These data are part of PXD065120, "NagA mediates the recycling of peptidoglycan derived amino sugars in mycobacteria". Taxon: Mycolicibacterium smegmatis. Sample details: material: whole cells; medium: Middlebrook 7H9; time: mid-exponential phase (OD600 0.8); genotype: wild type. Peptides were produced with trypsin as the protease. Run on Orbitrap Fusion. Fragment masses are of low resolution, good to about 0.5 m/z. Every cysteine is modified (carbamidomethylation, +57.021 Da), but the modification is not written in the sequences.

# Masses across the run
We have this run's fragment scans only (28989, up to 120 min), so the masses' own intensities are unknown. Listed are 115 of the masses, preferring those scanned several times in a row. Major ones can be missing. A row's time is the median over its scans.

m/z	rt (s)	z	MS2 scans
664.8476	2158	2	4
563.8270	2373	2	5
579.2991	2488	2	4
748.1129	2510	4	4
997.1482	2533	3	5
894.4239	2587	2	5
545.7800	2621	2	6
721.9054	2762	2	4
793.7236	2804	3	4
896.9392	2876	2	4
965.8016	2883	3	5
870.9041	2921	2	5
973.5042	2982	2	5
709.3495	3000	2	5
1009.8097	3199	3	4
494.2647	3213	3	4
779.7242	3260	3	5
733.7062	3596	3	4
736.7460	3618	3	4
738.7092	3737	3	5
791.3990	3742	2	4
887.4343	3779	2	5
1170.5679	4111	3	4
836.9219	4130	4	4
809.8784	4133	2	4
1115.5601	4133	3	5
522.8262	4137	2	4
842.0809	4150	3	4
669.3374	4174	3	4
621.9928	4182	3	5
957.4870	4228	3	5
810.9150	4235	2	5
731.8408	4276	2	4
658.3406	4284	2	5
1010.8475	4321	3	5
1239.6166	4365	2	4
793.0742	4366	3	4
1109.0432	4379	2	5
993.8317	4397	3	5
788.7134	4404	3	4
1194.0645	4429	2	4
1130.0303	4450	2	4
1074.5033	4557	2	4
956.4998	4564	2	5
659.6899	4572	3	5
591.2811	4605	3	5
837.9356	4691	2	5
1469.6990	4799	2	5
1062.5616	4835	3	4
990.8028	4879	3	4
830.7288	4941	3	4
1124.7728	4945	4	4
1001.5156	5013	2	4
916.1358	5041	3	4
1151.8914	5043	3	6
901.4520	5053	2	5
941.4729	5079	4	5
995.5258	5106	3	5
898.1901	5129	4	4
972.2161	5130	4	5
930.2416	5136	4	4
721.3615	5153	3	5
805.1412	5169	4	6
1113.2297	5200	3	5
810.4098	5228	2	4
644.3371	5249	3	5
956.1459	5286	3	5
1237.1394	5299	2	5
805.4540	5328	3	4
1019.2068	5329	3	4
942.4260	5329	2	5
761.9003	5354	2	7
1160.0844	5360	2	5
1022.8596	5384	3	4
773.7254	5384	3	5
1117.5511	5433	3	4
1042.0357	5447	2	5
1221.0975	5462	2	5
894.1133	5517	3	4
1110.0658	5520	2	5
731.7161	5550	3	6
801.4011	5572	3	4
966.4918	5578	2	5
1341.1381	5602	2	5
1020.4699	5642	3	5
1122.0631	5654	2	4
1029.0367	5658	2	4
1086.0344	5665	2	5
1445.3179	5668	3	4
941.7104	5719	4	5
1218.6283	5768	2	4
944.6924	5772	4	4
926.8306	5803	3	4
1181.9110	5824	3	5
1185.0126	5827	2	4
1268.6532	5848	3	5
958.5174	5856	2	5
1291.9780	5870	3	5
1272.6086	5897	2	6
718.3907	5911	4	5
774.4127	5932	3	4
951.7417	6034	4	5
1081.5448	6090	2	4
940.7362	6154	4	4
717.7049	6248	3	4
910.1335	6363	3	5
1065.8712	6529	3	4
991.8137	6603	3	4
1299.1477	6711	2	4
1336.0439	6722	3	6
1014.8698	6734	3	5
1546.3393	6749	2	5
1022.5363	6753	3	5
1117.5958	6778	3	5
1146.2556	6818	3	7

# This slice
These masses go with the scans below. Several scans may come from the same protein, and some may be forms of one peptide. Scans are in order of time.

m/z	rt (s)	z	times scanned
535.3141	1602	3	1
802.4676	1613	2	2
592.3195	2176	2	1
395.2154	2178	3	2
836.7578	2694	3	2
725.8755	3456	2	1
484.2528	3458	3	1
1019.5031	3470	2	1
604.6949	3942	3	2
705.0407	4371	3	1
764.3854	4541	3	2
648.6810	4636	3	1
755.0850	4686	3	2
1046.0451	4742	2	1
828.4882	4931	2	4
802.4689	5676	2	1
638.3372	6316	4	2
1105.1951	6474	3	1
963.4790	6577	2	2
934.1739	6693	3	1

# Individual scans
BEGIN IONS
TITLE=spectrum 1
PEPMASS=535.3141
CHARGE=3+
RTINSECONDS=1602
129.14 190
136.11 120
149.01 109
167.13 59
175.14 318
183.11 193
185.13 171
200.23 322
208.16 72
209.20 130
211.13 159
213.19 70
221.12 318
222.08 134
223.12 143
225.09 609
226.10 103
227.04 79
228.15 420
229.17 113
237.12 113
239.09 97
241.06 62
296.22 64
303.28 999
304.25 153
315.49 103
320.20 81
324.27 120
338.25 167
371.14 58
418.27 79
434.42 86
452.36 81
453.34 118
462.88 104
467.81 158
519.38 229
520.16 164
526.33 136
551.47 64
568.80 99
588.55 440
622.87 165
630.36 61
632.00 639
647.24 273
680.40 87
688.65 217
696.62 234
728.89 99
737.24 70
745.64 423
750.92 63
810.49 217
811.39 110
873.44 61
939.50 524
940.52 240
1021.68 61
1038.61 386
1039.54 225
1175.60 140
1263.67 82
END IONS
Assignment: LVVGVSDSPKPPPRR
Conf.: near certain
Peak annotations:
588.55,b12++
745.64,y14++
175.14,y1
647.24,y12++
696.62,y13++
185.13,a2 or b4++
467.81,y8++
568.80,y10++
213.19,b2

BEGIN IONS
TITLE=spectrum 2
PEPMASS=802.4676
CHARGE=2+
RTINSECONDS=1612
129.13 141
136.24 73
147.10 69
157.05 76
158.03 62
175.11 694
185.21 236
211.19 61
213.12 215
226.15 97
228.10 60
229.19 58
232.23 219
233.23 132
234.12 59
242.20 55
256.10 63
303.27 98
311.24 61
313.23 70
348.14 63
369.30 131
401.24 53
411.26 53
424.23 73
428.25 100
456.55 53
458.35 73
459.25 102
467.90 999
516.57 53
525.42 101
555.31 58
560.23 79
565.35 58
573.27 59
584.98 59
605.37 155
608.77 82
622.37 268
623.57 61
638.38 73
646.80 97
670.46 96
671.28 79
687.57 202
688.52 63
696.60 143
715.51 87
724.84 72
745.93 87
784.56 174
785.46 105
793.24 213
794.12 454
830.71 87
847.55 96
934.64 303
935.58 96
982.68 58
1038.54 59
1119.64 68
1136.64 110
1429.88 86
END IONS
Same neutral mass as scan 1, in a different charge state and at about the same time. Recurring here: scan 1's b2, y1, y8++, y12++, y13++ and y14++.
Assignment: LVVGVSDSPKPPPRR
Conf.: near certain
Peak annotations:
467.90,y8++
175.11,y1
934.64,y8
622.37,y5
185.21,a2
213.12,b2
793.24,precursor-H2O++
687.57,y13-H2O++
605.37,y5-NH3
696.60,y13++
369.30,b4
1136.64,y10
525.42,y4 or y9++
428.25,y3
646.80,y12++
670.46,b7
847.55,y7
935.58,y8 M+1
745.93,y14++
715.51,b14++
1429.88,b14
157.05,y1-H2O
424.23,y7++
313.23,y2-H2O
1119.64,y10-NH3
623.57,y5 M+1
982.68,b10
555.31,b6
411.26,y3-NH3

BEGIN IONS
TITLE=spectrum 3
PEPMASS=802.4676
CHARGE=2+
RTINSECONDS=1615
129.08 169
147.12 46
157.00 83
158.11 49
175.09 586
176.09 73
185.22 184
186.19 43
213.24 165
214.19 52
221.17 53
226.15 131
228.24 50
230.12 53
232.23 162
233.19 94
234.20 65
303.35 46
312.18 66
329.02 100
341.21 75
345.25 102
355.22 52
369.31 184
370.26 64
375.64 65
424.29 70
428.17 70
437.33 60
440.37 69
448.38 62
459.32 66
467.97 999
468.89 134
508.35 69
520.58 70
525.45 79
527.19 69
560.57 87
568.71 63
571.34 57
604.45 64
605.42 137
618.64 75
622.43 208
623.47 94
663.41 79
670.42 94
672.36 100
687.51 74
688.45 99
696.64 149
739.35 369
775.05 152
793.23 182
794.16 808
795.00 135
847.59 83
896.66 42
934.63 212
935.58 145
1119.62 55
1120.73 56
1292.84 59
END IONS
Same precursor as scan 2 and at about the same time. Shared peaks include that scan's y1, y3, y5, y7, y7++, y8, y8++ and y13++.
Assignment: LVVGVSDSPKPPPRR
Conf.: near certain
Peak annotations:
467.97,y8++
175.09,y1
739.35,b8-H2O
934.63,y8
622.43,y5
185.22,a2
369.31,b4
213.24,b2
696.64,y13++
935.58,y8 M+1
605.42,y5-NH3
623.47,y5 M+1
670.42,b7
847.59,y7
341.21,a4
428.17,y3
424.29,y7++
508.35,y4-NH3
440.37,a5
312.18,b3
370.26,b4 M+1
604.45,y5-H2O
1292.84,y12
1119.62,y10-NH3

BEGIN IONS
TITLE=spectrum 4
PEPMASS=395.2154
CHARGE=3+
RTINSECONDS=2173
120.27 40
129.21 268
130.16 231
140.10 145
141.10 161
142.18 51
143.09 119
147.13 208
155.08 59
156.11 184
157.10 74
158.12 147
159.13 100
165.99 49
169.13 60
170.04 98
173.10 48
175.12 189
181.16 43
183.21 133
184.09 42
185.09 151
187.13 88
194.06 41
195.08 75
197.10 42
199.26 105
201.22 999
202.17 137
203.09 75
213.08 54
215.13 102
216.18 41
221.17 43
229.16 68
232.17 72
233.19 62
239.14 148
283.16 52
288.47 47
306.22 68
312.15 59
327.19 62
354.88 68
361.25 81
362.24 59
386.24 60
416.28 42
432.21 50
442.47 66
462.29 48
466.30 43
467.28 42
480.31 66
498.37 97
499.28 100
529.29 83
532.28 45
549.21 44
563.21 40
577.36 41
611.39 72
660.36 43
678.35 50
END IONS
Assignment: DIETNLHTLK
Conf.: near certain
Peak annotations:
201.22,a2
129.21,y1-H2O
147.13,y1
498.37,y4
361.25,y3
611.39,y5
229.16,b2
306.22,y5++
480.31,y4-H2O

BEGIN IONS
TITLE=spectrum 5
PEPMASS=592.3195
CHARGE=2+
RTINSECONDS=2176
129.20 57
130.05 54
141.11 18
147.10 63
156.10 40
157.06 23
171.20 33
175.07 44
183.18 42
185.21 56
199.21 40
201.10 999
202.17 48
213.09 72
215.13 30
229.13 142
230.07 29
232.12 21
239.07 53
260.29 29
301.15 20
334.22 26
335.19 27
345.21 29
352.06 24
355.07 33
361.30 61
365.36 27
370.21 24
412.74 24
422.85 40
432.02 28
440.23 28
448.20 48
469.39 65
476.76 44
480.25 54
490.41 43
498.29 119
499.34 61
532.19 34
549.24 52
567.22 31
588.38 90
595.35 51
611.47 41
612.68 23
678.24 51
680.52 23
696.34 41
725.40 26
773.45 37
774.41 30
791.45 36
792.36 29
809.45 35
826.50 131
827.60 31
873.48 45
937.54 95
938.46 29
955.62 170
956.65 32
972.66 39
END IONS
Same neutral mass as scan 4, in a different charge state and at about the same time. Recurring here: scan 4's b2, y1, y3, y4 and y5.
Assignment: DIETNLHTLK
Conf.: near certain
Peak annotations:
201.10,a2
955.62,y8
229.13,b2
826.50,y7
498.29,y4
937.54,y8-H2O
147.10,y1
361.30,y3
129.20,y1-H2O
611.47,y5
809.45,y7-NH3
956.65,y8 M+1
827.60,y7 M+1
260.29,y2
725.40,y6

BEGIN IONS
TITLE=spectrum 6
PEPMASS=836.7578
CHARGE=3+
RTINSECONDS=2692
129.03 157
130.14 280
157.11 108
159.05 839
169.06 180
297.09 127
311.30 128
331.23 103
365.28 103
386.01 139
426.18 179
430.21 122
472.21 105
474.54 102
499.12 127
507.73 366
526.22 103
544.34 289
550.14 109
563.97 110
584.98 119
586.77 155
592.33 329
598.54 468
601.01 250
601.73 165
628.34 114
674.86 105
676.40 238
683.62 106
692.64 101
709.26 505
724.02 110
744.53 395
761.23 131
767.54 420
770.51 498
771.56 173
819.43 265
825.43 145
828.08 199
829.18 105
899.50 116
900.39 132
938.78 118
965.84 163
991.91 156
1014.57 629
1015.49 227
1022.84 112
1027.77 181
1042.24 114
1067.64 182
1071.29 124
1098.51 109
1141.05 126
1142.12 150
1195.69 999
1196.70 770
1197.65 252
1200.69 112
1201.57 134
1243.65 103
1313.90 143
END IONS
Assignment: VGGTRDDQANWLPAQEPEQLRK
Conf.: near certain
Peak annotations:
1195.69,y10
159.05,immonium W
1196.70,y10 M+1
1014.57,b10
770.51,y6
598.54,y10++
507.73,b10++
544.34,y4
130.14,y1-NH3
601.01,b11++
1015.49,b10 M+1
1027.77,y8
771.56,y6 M+1
129.03,a2 or y1-H2O
386.01,y6++
900.39,b9
899.50,y7
1200.69,b11
1098.51,y9
550.14,y9++
157.11,b2

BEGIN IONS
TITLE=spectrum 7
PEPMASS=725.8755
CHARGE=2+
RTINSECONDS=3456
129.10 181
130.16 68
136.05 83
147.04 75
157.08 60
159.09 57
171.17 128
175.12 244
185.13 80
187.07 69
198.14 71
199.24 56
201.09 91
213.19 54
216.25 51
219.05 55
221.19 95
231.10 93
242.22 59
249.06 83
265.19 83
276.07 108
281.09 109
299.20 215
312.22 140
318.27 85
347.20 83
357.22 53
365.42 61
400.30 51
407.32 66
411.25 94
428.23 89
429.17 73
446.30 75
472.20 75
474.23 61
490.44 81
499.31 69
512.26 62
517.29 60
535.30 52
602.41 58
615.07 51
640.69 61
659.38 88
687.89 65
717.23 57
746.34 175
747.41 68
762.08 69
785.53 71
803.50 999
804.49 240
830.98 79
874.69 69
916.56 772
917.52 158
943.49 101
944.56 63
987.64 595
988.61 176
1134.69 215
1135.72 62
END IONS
Assignment: GASTFALGSFTVHR
Conf.: near certain
Peak annotations:
803.50,y7
916.56,y8
987.64,y9
175.12,y1
804.49,y7 M+1
1134.69,y10
299.20,b4-H2O
129.10,b2
988.61,y9 M+1
746.34,y6
917.52,y8 M+1
312.22,y2
411.25,y3
659.38,y5
446.30,b5-H2O
785.53,y7-H2O
198.14,b3-H2O
747.41,y6 M+1
512.26,y4
1135.72,y10 M+1
517.29,b6-H2O
157.08,y1-H2O
535.30,b6
216.25,b3

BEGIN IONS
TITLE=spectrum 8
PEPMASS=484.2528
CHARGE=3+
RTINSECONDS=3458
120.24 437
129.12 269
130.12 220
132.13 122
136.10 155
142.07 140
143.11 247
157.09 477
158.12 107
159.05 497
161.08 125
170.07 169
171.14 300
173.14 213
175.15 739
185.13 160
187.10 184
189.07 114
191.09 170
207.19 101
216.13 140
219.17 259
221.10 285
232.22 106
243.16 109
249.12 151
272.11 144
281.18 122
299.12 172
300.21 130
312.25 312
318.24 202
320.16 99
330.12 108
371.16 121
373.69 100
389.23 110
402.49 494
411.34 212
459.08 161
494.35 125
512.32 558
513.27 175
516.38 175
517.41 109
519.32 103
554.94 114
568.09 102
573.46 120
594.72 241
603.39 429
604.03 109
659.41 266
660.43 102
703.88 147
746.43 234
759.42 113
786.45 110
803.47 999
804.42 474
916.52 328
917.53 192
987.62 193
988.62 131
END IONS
Same neutral mass as scan 7, at another charge and at about the same time. Recurring here: that scan's y2, y3, y4, y5, y6, y7, y8 and y9.
Assignment: GASTFALGSFTVHR
Conf.: near certain
Peak annotations:
803.47,y7
175.15,y1
512.32,y4
402.49,y7++
804.42,y7 M+1
120.24,immonium F
916.52,y8
312.25,y2
129.12,b2
659.41,y5
746.43,y6
411.34,y3
987.62,y9
917.53,y8 M+1
513.27,y4 M+1
459.08,y8++
216.13,b3
988.62,y9 M+1
494.35,y9++ or y4-H2O
786.45,y7-NH3
660.43,y5 M+1
568.09,y10++

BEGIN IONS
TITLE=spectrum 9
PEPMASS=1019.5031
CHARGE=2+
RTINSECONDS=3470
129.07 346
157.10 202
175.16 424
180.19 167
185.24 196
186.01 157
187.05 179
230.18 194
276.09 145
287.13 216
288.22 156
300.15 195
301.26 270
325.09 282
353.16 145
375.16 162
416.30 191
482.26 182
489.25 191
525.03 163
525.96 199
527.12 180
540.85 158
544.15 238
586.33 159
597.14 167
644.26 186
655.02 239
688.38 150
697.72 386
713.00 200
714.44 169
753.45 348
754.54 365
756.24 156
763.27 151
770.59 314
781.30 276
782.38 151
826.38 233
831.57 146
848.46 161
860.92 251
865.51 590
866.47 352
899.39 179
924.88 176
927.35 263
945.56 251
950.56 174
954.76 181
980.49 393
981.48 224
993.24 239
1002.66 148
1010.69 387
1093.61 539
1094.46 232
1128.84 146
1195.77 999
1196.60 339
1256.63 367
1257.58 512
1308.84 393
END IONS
Compared with scan 6, this peptide measures about 470.26 Da lighter. Shared peaks include scan 6's y6 and y10. Shifted by that mass: that scan's b10 to 544.15 (b5 here).
Assignment: DDQANWLPAQEPEQLRK
Conf.: very likely
Peak annotations:
1195.77,y10
1308.84,y11
1010.69,precursor-H2O++
1196.60,y10 M+1
770.59,y6
655.02,y11++
544.15,b5
826.38,b7-NH3
416.30,y3

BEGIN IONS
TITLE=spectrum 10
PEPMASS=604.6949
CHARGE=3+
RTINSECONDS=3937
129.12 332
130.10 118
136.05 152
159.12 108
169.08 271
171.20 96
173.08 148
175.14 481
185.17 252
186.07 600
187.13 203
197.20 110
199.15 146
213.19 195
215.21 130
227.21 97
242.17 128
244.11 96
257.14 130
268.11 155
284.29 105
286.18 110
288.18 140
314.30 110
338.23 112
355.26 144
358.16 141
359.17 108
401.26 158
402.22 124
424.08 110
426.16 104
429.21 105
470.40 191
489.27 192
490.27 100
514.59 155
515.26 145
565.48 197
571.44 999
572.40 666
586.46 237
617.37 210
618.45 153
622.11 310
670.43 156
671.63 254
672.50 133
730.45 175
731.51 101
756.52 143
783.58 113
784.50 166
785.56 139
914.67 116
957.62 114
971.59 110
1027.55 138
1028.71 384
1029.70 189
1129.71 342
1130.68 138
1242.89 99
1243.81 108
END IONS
Assignment: GQATIVLTGGGTGIGLLKR
Conf.: near certain
Peak annotations:
186.07,b2
175.14,y1
1028.71,y11
1129.71,y12
129.12,b3++
622.11,y13++
169.08,b2-NH3
671.63,y14++
586.46,y5
565.48,y12++
1029.70,y11 M+1
784.50,b8
756.52,y7
358.16,b4
1130.68,y12 M+1
257.14,b3
914.67,y9
286.18,y2-NH3
971.59,y10
1242.89,y13

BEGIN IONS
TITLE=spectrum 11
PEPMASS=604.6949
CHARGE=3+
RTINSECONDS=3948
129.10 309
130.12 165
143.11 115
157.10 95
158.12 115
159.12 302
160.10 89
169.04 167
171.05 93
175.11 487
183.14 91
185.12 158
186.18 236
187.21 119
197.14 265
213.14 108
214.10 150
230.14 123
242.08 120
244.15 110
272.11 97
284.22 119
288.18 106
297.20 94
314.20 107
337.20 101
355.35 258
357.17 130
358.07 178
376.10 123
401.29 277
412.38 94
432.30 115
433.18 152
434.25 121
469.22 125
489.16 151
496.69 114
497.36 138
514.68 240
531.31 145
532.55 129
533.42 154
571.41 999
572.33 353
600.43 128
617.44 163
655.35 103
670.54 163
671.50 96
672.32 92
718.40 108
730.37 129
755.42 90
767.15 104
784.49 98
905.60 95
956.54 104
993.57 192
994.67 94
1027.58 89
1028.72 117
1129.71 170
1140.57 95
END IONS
Same precursor as scan 10 and at about the same time. Shared peaks include scan 10's b2, b3++, b4, b8, y1, y11 and y12.
Assignment: GQATIVLTGGGTGIGLLKR
Conf.: very likely
Peak annotations:
175.11,y1
129.10,b3++
514.68,y11++
186.18,b2
358.07,b4
1129.71,y12
169.04,b2-NH3
1028.72,y11
158.12,a2 or y1-NH3
784.49,b8
157.10,y1-H2O
412.38,b9-H2O++
755.42,b17++

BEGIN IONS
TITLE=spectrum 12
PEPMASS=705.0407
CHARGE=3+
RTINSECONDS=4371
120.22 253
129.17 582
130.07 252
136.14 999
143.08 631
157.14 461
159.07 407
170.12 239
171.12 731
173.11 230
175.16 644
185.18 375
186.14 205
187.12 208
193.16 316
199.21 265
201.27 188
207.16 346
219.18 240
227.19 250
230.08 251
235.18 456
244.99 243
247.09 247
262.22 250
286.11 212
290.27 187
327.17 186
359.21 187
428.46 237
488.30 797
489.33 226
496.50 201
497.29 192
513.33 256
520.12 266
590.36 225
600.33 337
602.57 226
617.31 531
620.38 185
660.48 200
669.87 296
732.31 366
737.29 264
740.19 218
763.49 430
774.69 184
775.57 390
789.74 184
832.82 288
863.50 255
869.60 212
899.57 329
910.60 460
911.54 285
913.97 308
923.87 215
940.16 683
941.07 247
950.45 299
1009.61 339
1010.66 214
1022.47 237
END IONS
Assignment: AVVYDNTGNGLVFYSPLKR
Conf.: very likely
Peak annotations:
136.14,immonium Y
171.12,b2
175.16,y1
143.08,a2
157.14,y1-H2O
910.60,y7
763.49,y6
1009.61,y8
600.33,y5
911.54,y7 M+1
513.33,y4
120.22,immonium F
602.57,b12++
590.36,y10++
1010.66,y8 M+1
496.50,b10++

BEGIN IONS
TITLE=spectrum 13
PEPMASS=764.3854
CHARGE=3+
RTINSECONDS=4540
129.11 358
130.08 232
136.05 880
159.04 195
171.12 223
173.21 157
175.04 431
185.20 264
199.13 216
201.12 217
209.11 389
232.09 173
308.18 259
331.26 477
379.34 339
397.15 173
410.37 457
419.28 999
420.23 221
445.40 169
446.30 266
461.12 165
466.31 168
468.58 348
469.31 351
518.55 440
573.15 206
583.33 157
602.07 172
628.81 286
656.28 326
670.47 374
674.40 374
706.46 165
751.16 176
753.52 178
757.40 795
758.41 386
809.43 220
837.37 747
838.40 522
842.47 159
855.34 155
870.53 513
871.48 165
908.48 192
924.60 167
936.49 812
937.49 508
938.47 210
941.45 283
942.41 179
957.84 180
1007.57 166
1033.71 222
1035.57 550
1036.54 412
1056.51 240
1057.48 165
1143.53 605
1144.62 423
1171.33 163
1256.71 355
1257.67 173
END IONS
Assignment: RFDPGTYVVLSDALSSHDVGR
Conf.: near certain
Peak annotations:
419.28,b3
136.05,immonium Y
936.49,b8
757.40,y7
837.37,b7
1143.53,y11
1035.57,b9
870.53,y8
937.49,b8 M+1
331.26,y3
518.55,b9++
175.04,y1
1144.62,y11 M+1
1036.54,b9 M+1
758.41,y7 M+1
674.40,b6
670.47,y6
129.11,a1
1256.71,y12
379.34,y7++
628.81,y12++
941.45,y9
446.30,y4
1056.51,y10
420.23,b3 M+1
809.43,y15++ or a7
908.48,a8
942.41,y9 M+1
1257.67,y12 M+1
232.09,y2
1007.57,a9
706.46,b20+++ or y20-H2O+++
1057.48,y10 M+1
871.48,y8 M+1
583.33,y5
855.34,b16++

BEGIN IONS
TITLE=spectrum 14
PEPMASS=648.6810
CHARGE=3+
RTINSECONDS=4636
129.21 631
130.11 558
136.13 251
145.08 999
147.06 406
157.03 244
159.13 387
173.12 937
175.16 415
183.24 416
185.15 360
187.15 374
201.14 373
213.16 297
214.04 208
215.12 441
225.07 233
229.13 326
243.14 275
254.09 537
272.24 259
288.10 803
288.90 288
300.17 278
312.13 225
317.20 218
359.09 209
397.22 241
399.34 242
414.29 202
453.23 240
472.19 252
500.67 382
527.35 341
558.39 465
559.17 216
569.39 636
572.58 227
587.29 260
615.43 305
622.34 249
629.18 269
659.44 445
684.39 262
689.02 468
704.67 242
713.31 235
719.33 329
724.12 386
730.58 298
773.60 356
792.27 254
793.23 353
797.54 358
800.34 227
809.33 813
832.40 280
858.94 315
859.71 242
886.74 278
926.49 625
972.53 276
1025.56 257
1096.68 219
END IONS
Assignment: TADVDAAAKEIEATGGAIIK
Conf.: near certain
Peak annotations:
145.08,a2
173.12,b2
288.10,b3
129.21,y1-H2O
558.39,y6
659.44,y7
147.06,y1
187.15,y3++
615.43,y12++
730.58,y8
886.74,y18++
972.53,b10 or y10

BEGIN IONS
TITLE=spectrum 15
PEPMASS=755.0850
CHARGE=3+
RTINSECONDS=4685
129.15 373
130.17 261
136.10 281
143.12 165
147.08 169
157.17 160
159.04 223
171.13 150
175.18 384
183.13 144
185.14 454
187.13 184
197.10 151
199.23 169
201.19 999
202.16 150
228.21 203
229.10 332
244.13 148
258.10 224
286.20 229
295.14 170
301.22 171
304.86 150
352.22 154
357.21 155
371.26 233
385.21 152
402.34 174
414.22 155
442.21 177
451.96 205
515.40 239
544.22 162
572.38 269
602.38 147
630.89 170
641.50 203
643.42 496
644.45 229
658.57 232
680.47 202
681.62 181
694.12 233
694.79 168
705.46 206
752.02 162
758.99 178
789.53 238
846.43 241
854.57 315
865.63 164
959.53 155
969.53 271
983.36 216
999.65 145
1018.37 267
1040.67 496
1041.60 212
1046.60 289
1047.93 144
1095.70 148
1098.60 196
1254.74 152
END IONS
Assignment: DIETNLHTLKVDQLAAVNLR
Conf.: very likely
Peak annotations:
201.19,a2
643.42,y6
175.18,y1
229.10,b2
572.38,y5
1018.37,y18++
846.43,b15++ or y15++
789.53,y14++
644.45,y6 M+1
1098.60,y10
402.34,y3
157.17,y1-H2O
385.21,y3-NH3
999.65,y9

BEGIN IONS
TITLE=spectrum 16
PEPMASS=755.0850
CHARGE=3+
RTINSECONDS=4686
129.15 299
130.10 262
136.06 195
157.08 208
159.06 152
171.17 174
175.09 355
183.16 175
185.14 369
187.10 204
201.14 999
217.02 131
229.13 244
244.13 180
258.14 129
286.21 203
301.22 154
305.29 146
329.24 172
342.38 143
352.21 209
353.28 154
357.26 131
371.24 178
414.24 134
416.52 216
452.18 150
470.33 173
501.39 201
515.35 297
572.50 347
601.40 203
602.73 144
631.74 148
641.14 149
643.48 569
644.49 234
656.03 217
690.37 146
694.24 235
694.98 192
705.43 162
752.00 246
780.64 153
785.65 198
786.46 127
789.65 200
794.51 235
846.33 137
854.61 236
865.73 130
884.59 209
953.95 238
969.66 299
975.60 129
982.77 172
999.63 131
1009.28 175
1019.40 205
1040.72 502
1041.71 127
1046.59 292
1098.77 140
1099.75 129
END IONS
The same precursor as scan 15 and at about the same time. Shared peaks include scan 15's b2, y1, y5, y6, y9, y10 and y14++.
Assignment: DIETNLHTLKVDQLAAVNLR
Conf.: near certain
Peak annotations:
201.14,a2
643.48,y6
175.09,y1
572.50,y5
229.13,b2
953.95,y17++
644.49,y6 M+1
884.59,y8
501.39,y4
789.65,y14++
690.37,b12++
1098.77,y10
846.33,y15++ or b15++
999.63,y9

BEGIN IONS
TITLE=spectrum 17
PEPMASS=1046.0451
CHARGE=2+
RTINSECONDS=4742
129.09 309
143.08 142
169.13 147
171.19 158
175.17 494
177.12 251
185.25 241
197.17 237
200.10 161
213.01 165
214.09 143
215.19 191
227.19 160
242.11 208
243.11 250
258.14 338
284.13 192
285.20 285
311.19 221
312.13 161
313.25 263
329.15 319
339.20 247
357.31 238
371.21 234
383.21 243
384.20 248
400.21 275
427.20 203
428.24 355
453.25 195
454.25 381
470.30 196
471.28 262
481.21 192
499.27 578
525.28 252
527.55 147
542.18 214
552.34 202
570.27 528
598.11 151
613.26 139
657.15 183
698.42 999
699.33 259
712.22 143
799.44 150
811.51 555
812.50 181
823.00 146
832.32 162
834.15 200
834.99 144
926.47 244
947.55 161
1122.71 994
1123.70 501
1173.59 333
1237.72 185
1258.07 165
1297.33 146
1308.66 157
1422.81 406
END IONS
Assignment: ADAVAAAVGGADPVDIPAAGAVGR
Conf.: near certain
Peak annotations:
698.42,y8
1122.71,y12
499.27,b6
811.51,y9
570.27,b7
1123.70,y12 M+1
175.17,y1
1422.81,y16
428.24,b5
258.14,b3
329.15,a4
400.21,a5
313.25,y3-H2O
471.28,a6
699.33,y8 M+1
384.20,y4-H2O
339.20,b4-H2O
926.47,y10
357.31,b4
552.34,b7-H2O
481.21,b6-H2O
215.19,y2-NH3
1237.72,y13
812.50,y9 M+1
1308.66,y14
169.13,b2-H2O

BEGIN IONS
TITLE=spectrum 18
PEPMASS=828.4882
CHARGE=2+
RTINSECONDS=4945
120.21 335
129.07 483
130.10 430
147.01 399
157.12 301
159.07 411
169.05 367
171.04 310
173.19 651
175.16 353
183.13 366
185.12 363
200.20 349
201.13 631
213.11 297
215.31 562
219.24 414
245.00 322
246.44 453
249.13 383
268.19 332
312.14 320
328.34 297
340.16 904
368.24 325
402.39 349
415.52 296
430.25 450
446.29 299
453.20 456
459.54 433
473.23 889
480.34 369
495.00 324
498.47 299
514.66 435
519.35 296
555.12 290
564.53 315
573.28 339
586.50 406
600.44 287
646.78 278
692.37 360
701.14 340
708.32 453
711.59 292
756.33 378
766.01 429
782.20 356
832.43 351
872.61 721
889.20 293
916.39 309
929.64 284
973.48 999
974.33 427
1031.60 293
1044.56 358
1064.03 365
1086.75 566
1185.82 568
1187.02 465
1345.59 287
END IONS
Relative to scan 10, the neutral mass is about 156.10 Da lighter. Shifted by that mass: scan 10's y5 to 430.25 (y4 here), y7 to 600.44 (y6 here), y11 to 872.61 (y10 here), y12 to 973.48 (y11 here), y13 to 1086.75 (y12 here).
Assignment: GQATIVLTGGGTGIGLLK
Conf.: very likely
Peak annotations:
973.48,y11
340.16,b4-H2O
872.61,y10
1185.82,y13
1086.75,y12
129.07,y1-H2O
1187.02,y13 M+1
453.20,b5-H2O
430.25,y4
974.33,y11 M+1
147.01,y1
169.05,b2-NH3
600.44,y6

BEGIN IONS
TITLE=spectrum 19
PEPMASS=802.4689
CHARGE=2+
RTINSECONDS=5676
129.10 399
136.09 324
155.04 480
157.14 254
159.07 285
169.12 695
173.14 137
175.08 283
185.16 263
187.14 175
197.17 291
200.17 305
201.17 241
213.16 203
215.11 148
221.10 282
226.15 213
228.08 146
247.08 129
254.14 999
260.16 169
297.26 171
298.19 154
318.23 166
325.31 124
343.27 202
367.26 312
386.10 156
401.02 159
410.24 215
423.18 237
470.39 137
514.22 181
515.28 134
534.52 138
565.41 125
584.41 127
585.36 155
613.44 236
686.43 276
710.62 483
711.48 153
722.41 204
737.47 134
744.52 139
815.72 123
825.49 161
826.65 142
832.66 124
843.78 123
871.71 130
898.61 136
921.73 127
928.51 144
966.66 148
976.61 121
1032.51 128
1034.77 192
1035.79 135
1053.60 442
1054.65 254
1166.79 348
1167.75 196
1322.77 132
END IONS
Assignment: ALPGVISTETLVYLK
Conf.: near certain
Peak annotations:
254.14,a3
710.62,y13++
1053.60,y9
129.10,y1-H2O
1166.79,y10
136.09,immonium Y
185.16,b2
157.14,a2
1054.65,y9 M+1
423.18,y3
410.24,a5
1167.75,y10 M+1
260.16,y2
966.66,y8
1322.77,y12

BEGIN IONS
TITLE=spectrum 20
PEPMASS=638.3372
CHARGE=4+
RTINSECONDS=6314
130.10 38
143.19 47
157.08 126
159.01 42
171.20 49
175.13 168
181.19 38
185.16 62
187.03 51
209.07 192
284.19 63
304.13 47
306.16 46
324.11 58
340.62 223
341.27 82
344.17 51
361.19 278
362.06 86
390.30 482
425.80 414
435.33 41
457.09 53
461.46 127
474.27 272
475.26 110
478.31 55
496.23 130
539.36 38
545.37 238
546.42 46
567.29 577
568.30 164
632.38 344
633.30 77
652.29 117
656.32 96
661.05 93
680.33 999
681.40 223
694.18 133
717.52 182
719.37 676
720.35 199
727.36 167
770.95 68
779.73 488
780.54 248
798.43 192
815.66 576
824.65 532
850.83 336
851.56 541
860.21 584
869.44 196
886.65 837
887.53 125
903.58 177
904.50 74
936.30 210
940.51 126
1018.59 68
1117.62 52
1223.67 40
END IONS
Assignment: HADTAALVAAAGDRLVDAISSAIGER
Conf.: near certain
Peak annotations:
680.33,b7
886.65,y18++
719.37,y7
860.21,b18++
567.29,b6
815.66,y16++
824.65,b17++
779.73,y15++
390.30,b8++
425.80,b9++
632.38,y6
850.83,y17++
361.19,y3
474.27,y4
545.37,y5
681.40,b7 M+1
340.62,b7++
936.30,y19++
720.35,y7 M+1
209.07,b2
717.52,b15++
903.58,y9
175.13,y1
568.30,b6 M+1
694.18,y13++
496.23,b5
461.46,b10++
157.08,y1-H2O
475.26,y4 M+1
661.05,b14++
362.06,y3 M+1
633.30,y6 M+1
904.50,y9 M+1
770.95,y15-H2O++
1018.59,y10
284.19,b6++
324.11,b3
478.31,b5-H2O
1117.62,y11
344.17,y3-NH3
304.13,y2
306.16,b3-H2O
546.42,y5 M+1
539.36,a6

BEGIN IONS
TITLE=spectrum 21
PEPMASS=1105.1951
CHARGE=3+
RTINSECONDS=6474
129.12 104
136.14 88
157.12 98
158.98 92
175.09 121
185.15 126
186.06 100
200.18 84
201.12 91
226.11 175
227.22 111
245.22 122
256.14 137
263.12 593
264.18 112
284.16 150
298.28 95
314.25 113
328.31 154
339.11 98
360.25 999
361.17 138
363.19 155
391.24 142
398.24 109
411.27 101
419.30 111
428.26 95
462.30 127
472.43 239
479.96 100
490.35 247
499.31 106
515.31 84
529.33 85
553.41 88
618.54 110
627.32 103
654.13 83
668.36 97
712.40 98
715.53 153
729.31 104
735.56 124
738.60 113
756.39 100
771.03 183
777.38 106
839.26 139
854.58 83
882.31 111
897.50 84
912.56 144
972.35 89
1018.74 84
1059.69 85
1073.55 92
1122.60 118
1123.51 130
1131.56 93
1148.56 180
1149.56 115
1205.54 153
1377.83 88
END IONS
Assignment: ATAFVPQPGPSTSDIAAIAAELGPPSSNSADTDSA
Conf.: toss-up
Peak annotations:
490.35,b5
1148.56,y12
226.11,b3-H2O
1205.54,y13
715.53,b7
391.24,b4
462.30,a5
1149.56,y12 M+1
1131.56,y12-NH3

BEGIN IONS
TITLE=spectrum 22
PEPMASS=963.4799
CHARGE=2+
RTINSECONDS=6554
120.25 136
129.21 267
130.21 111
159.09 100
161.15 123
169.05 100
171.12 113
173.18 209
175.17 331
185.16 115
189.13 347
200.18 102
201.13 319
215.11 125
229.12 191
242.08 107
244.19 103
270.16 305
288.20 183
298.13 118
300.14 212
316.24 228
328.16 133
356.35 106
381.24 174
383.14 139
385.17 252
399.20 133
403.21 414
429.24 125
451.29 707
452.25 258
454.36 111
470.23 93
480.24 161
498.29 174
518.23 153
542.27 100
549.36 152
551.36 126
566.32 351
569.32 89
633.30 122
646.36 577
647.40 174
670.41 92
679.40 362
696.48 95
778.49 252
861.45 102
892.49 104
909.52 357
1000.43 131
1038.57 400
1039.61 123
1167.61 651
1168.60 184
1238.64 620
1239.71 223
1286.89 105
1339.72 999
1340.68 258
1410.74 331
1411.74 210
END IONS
Assignment: STVDLATAEEMVLDYIR
Conf.: near certain
Peak annotations:
1339.72,y11
451.29,y3
1167.61,y9
1238.64,y10
403.21,b4
1038.57,y8
679.40,y5
909.52,y7
566.32,y4
189.13,b2
1410.74,y12
175.17,y1
270.16,b3-H2O or y2-H2O
452.25,y3 M+1
1340.68,y11 M+1
385.17,b4-H2O
778.49,y6
1239.71,y10 M+1
1411.74,y12 M+1
1168.60,y9 M+1
288.20,b3 or y2
498.29,b5-H2O
549.36,y4-NH3
1039.61,y8 M+1
161.15,a2
171.12,b2-H2O
892.49,y7-NH3
670.41,b7-H2O
569.32,b6-H2O

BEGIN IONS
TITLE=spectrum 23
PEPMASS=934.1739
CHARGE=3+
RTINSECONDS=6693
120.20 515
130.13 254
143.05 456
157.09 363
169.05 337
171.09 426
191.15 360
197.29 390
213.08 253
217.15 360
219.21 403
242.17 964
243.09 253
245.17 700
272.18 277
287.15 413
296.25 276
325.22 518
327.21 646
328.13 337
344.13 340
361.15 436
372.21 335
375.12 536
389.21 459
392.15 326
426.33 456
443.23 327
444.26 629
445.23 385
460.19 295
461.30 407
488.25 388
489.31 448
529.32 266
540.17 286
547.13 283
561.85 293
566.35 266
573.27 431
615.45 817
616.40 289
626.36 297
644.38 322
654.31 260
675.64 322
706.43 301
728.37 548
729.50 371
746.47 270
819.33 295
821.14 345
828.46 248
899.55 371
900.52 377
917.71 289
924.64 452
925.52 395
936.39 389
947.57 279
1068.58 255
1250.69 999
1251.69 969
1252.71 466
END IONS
Assignment: GIAFVPFFPLGSAFVPDNPVLGNPTVK
Conf.: very likely
Peak annotations:
1250.69,y12
1251.69,y12 M+1
242.17,b3
615.45,y6
444.26,y4
728.37,y7
120.20,immonium F
389.21,b4
143.05,a2
924.64,y9
171.09,b2
488.25,b5
675.64,y13++
616.40,y6 M+1
130.13,y1-NH3

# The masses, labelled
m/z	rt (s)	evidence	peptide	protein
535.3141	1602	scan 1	LVVGVSDSPKPPPRR	pgl
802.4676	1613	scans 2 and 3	LVVGVSDSPKPPPRR	pgl
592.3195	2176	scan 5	DIETNLHTLK	Oxidoreductase YdbC (A0QV76)
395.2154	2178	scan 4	DIETNLHTLK	Oxidoreductase YdbC (A0QV76)
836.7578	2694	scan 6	VGGTRDDQANWLPAQEPEQLRK	Oxidoreductase YdbC (A0QV76)
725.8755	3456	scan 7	GASTFALGSFTVHR	Oxidoreductase YdbC (A0QV76)
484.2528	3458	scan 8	GASTFALGSFTVHR	Oxidoreductase YdbC (A0QV76)
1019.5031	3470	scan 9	DDQANWLPAQEPEQLRK	Oxidoreductase YdbC (A0QV76)
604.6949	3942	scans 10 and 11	GQATIVLTGGGTGIGLLKR	pgl
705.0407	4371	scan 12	AVVYDNTGNGLVFYSPLKR	MSMEG_6630
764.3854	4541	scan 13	RFDPGTYVVLSDALSSHDVGR	metXA
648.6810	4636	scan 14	TADVDAAAKEIEATGGAIIK	MSMEG_6630
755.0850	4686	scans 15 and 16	DIETNLHTLKVDQLAAVNLR	Oxidoreductase YdbC (A0QV76)
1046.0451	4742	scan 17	ADAVAAAVGGADPVDIPAAGAVGR	pgl
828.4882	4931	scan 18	GQATIVLTGGGTGIGLLK	pgl
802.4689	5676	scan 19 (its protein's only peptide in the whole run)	ALPGVISTETLVYLK	AsnC-family transcriptional regulator (I7G4I6) (rests on one peptide)
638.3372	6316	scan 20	HADTAALVAAAGDRLVDAISSAIGER	pgl
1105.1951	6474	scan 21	ATAFVPQPGPSTSDIAAIAAELGPPSSNSADTDSA (uncertain)	orn, if the peptide is right
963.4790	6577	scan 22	STVDLATAEEMVLDYIR	orn
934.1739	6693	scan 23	GIAFVPFFPLGSAFVPDNPVLGNPTVK	Oxidoreductase YdbC (A0QV76)

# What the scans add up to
- Scans 1, 2, 3, 10, 11, 17, 18 and 20: 5 peptides of 6-phosphogluconolactonase (pgl, A0QWX6). These scans cover residues 9-53, 168-182 and 206-229 of its 244 residues.
- Scans 4, 5, 6, 7, 8, 9, 15, 16 and 23: 6 peptides of Oxidoreductase YdbC (MSMEG_2475, A0QV76). These scans cover residues 2-15, 85-126 and 204-230 of its 284 residues.
- Scans 12 and 14: 2 peptides of Uncharacterized protein MSMEG_6630 (MSMEG_6630, A0R6Q0). These scans cover residues 68-87 and 98-116 of its 116 residues.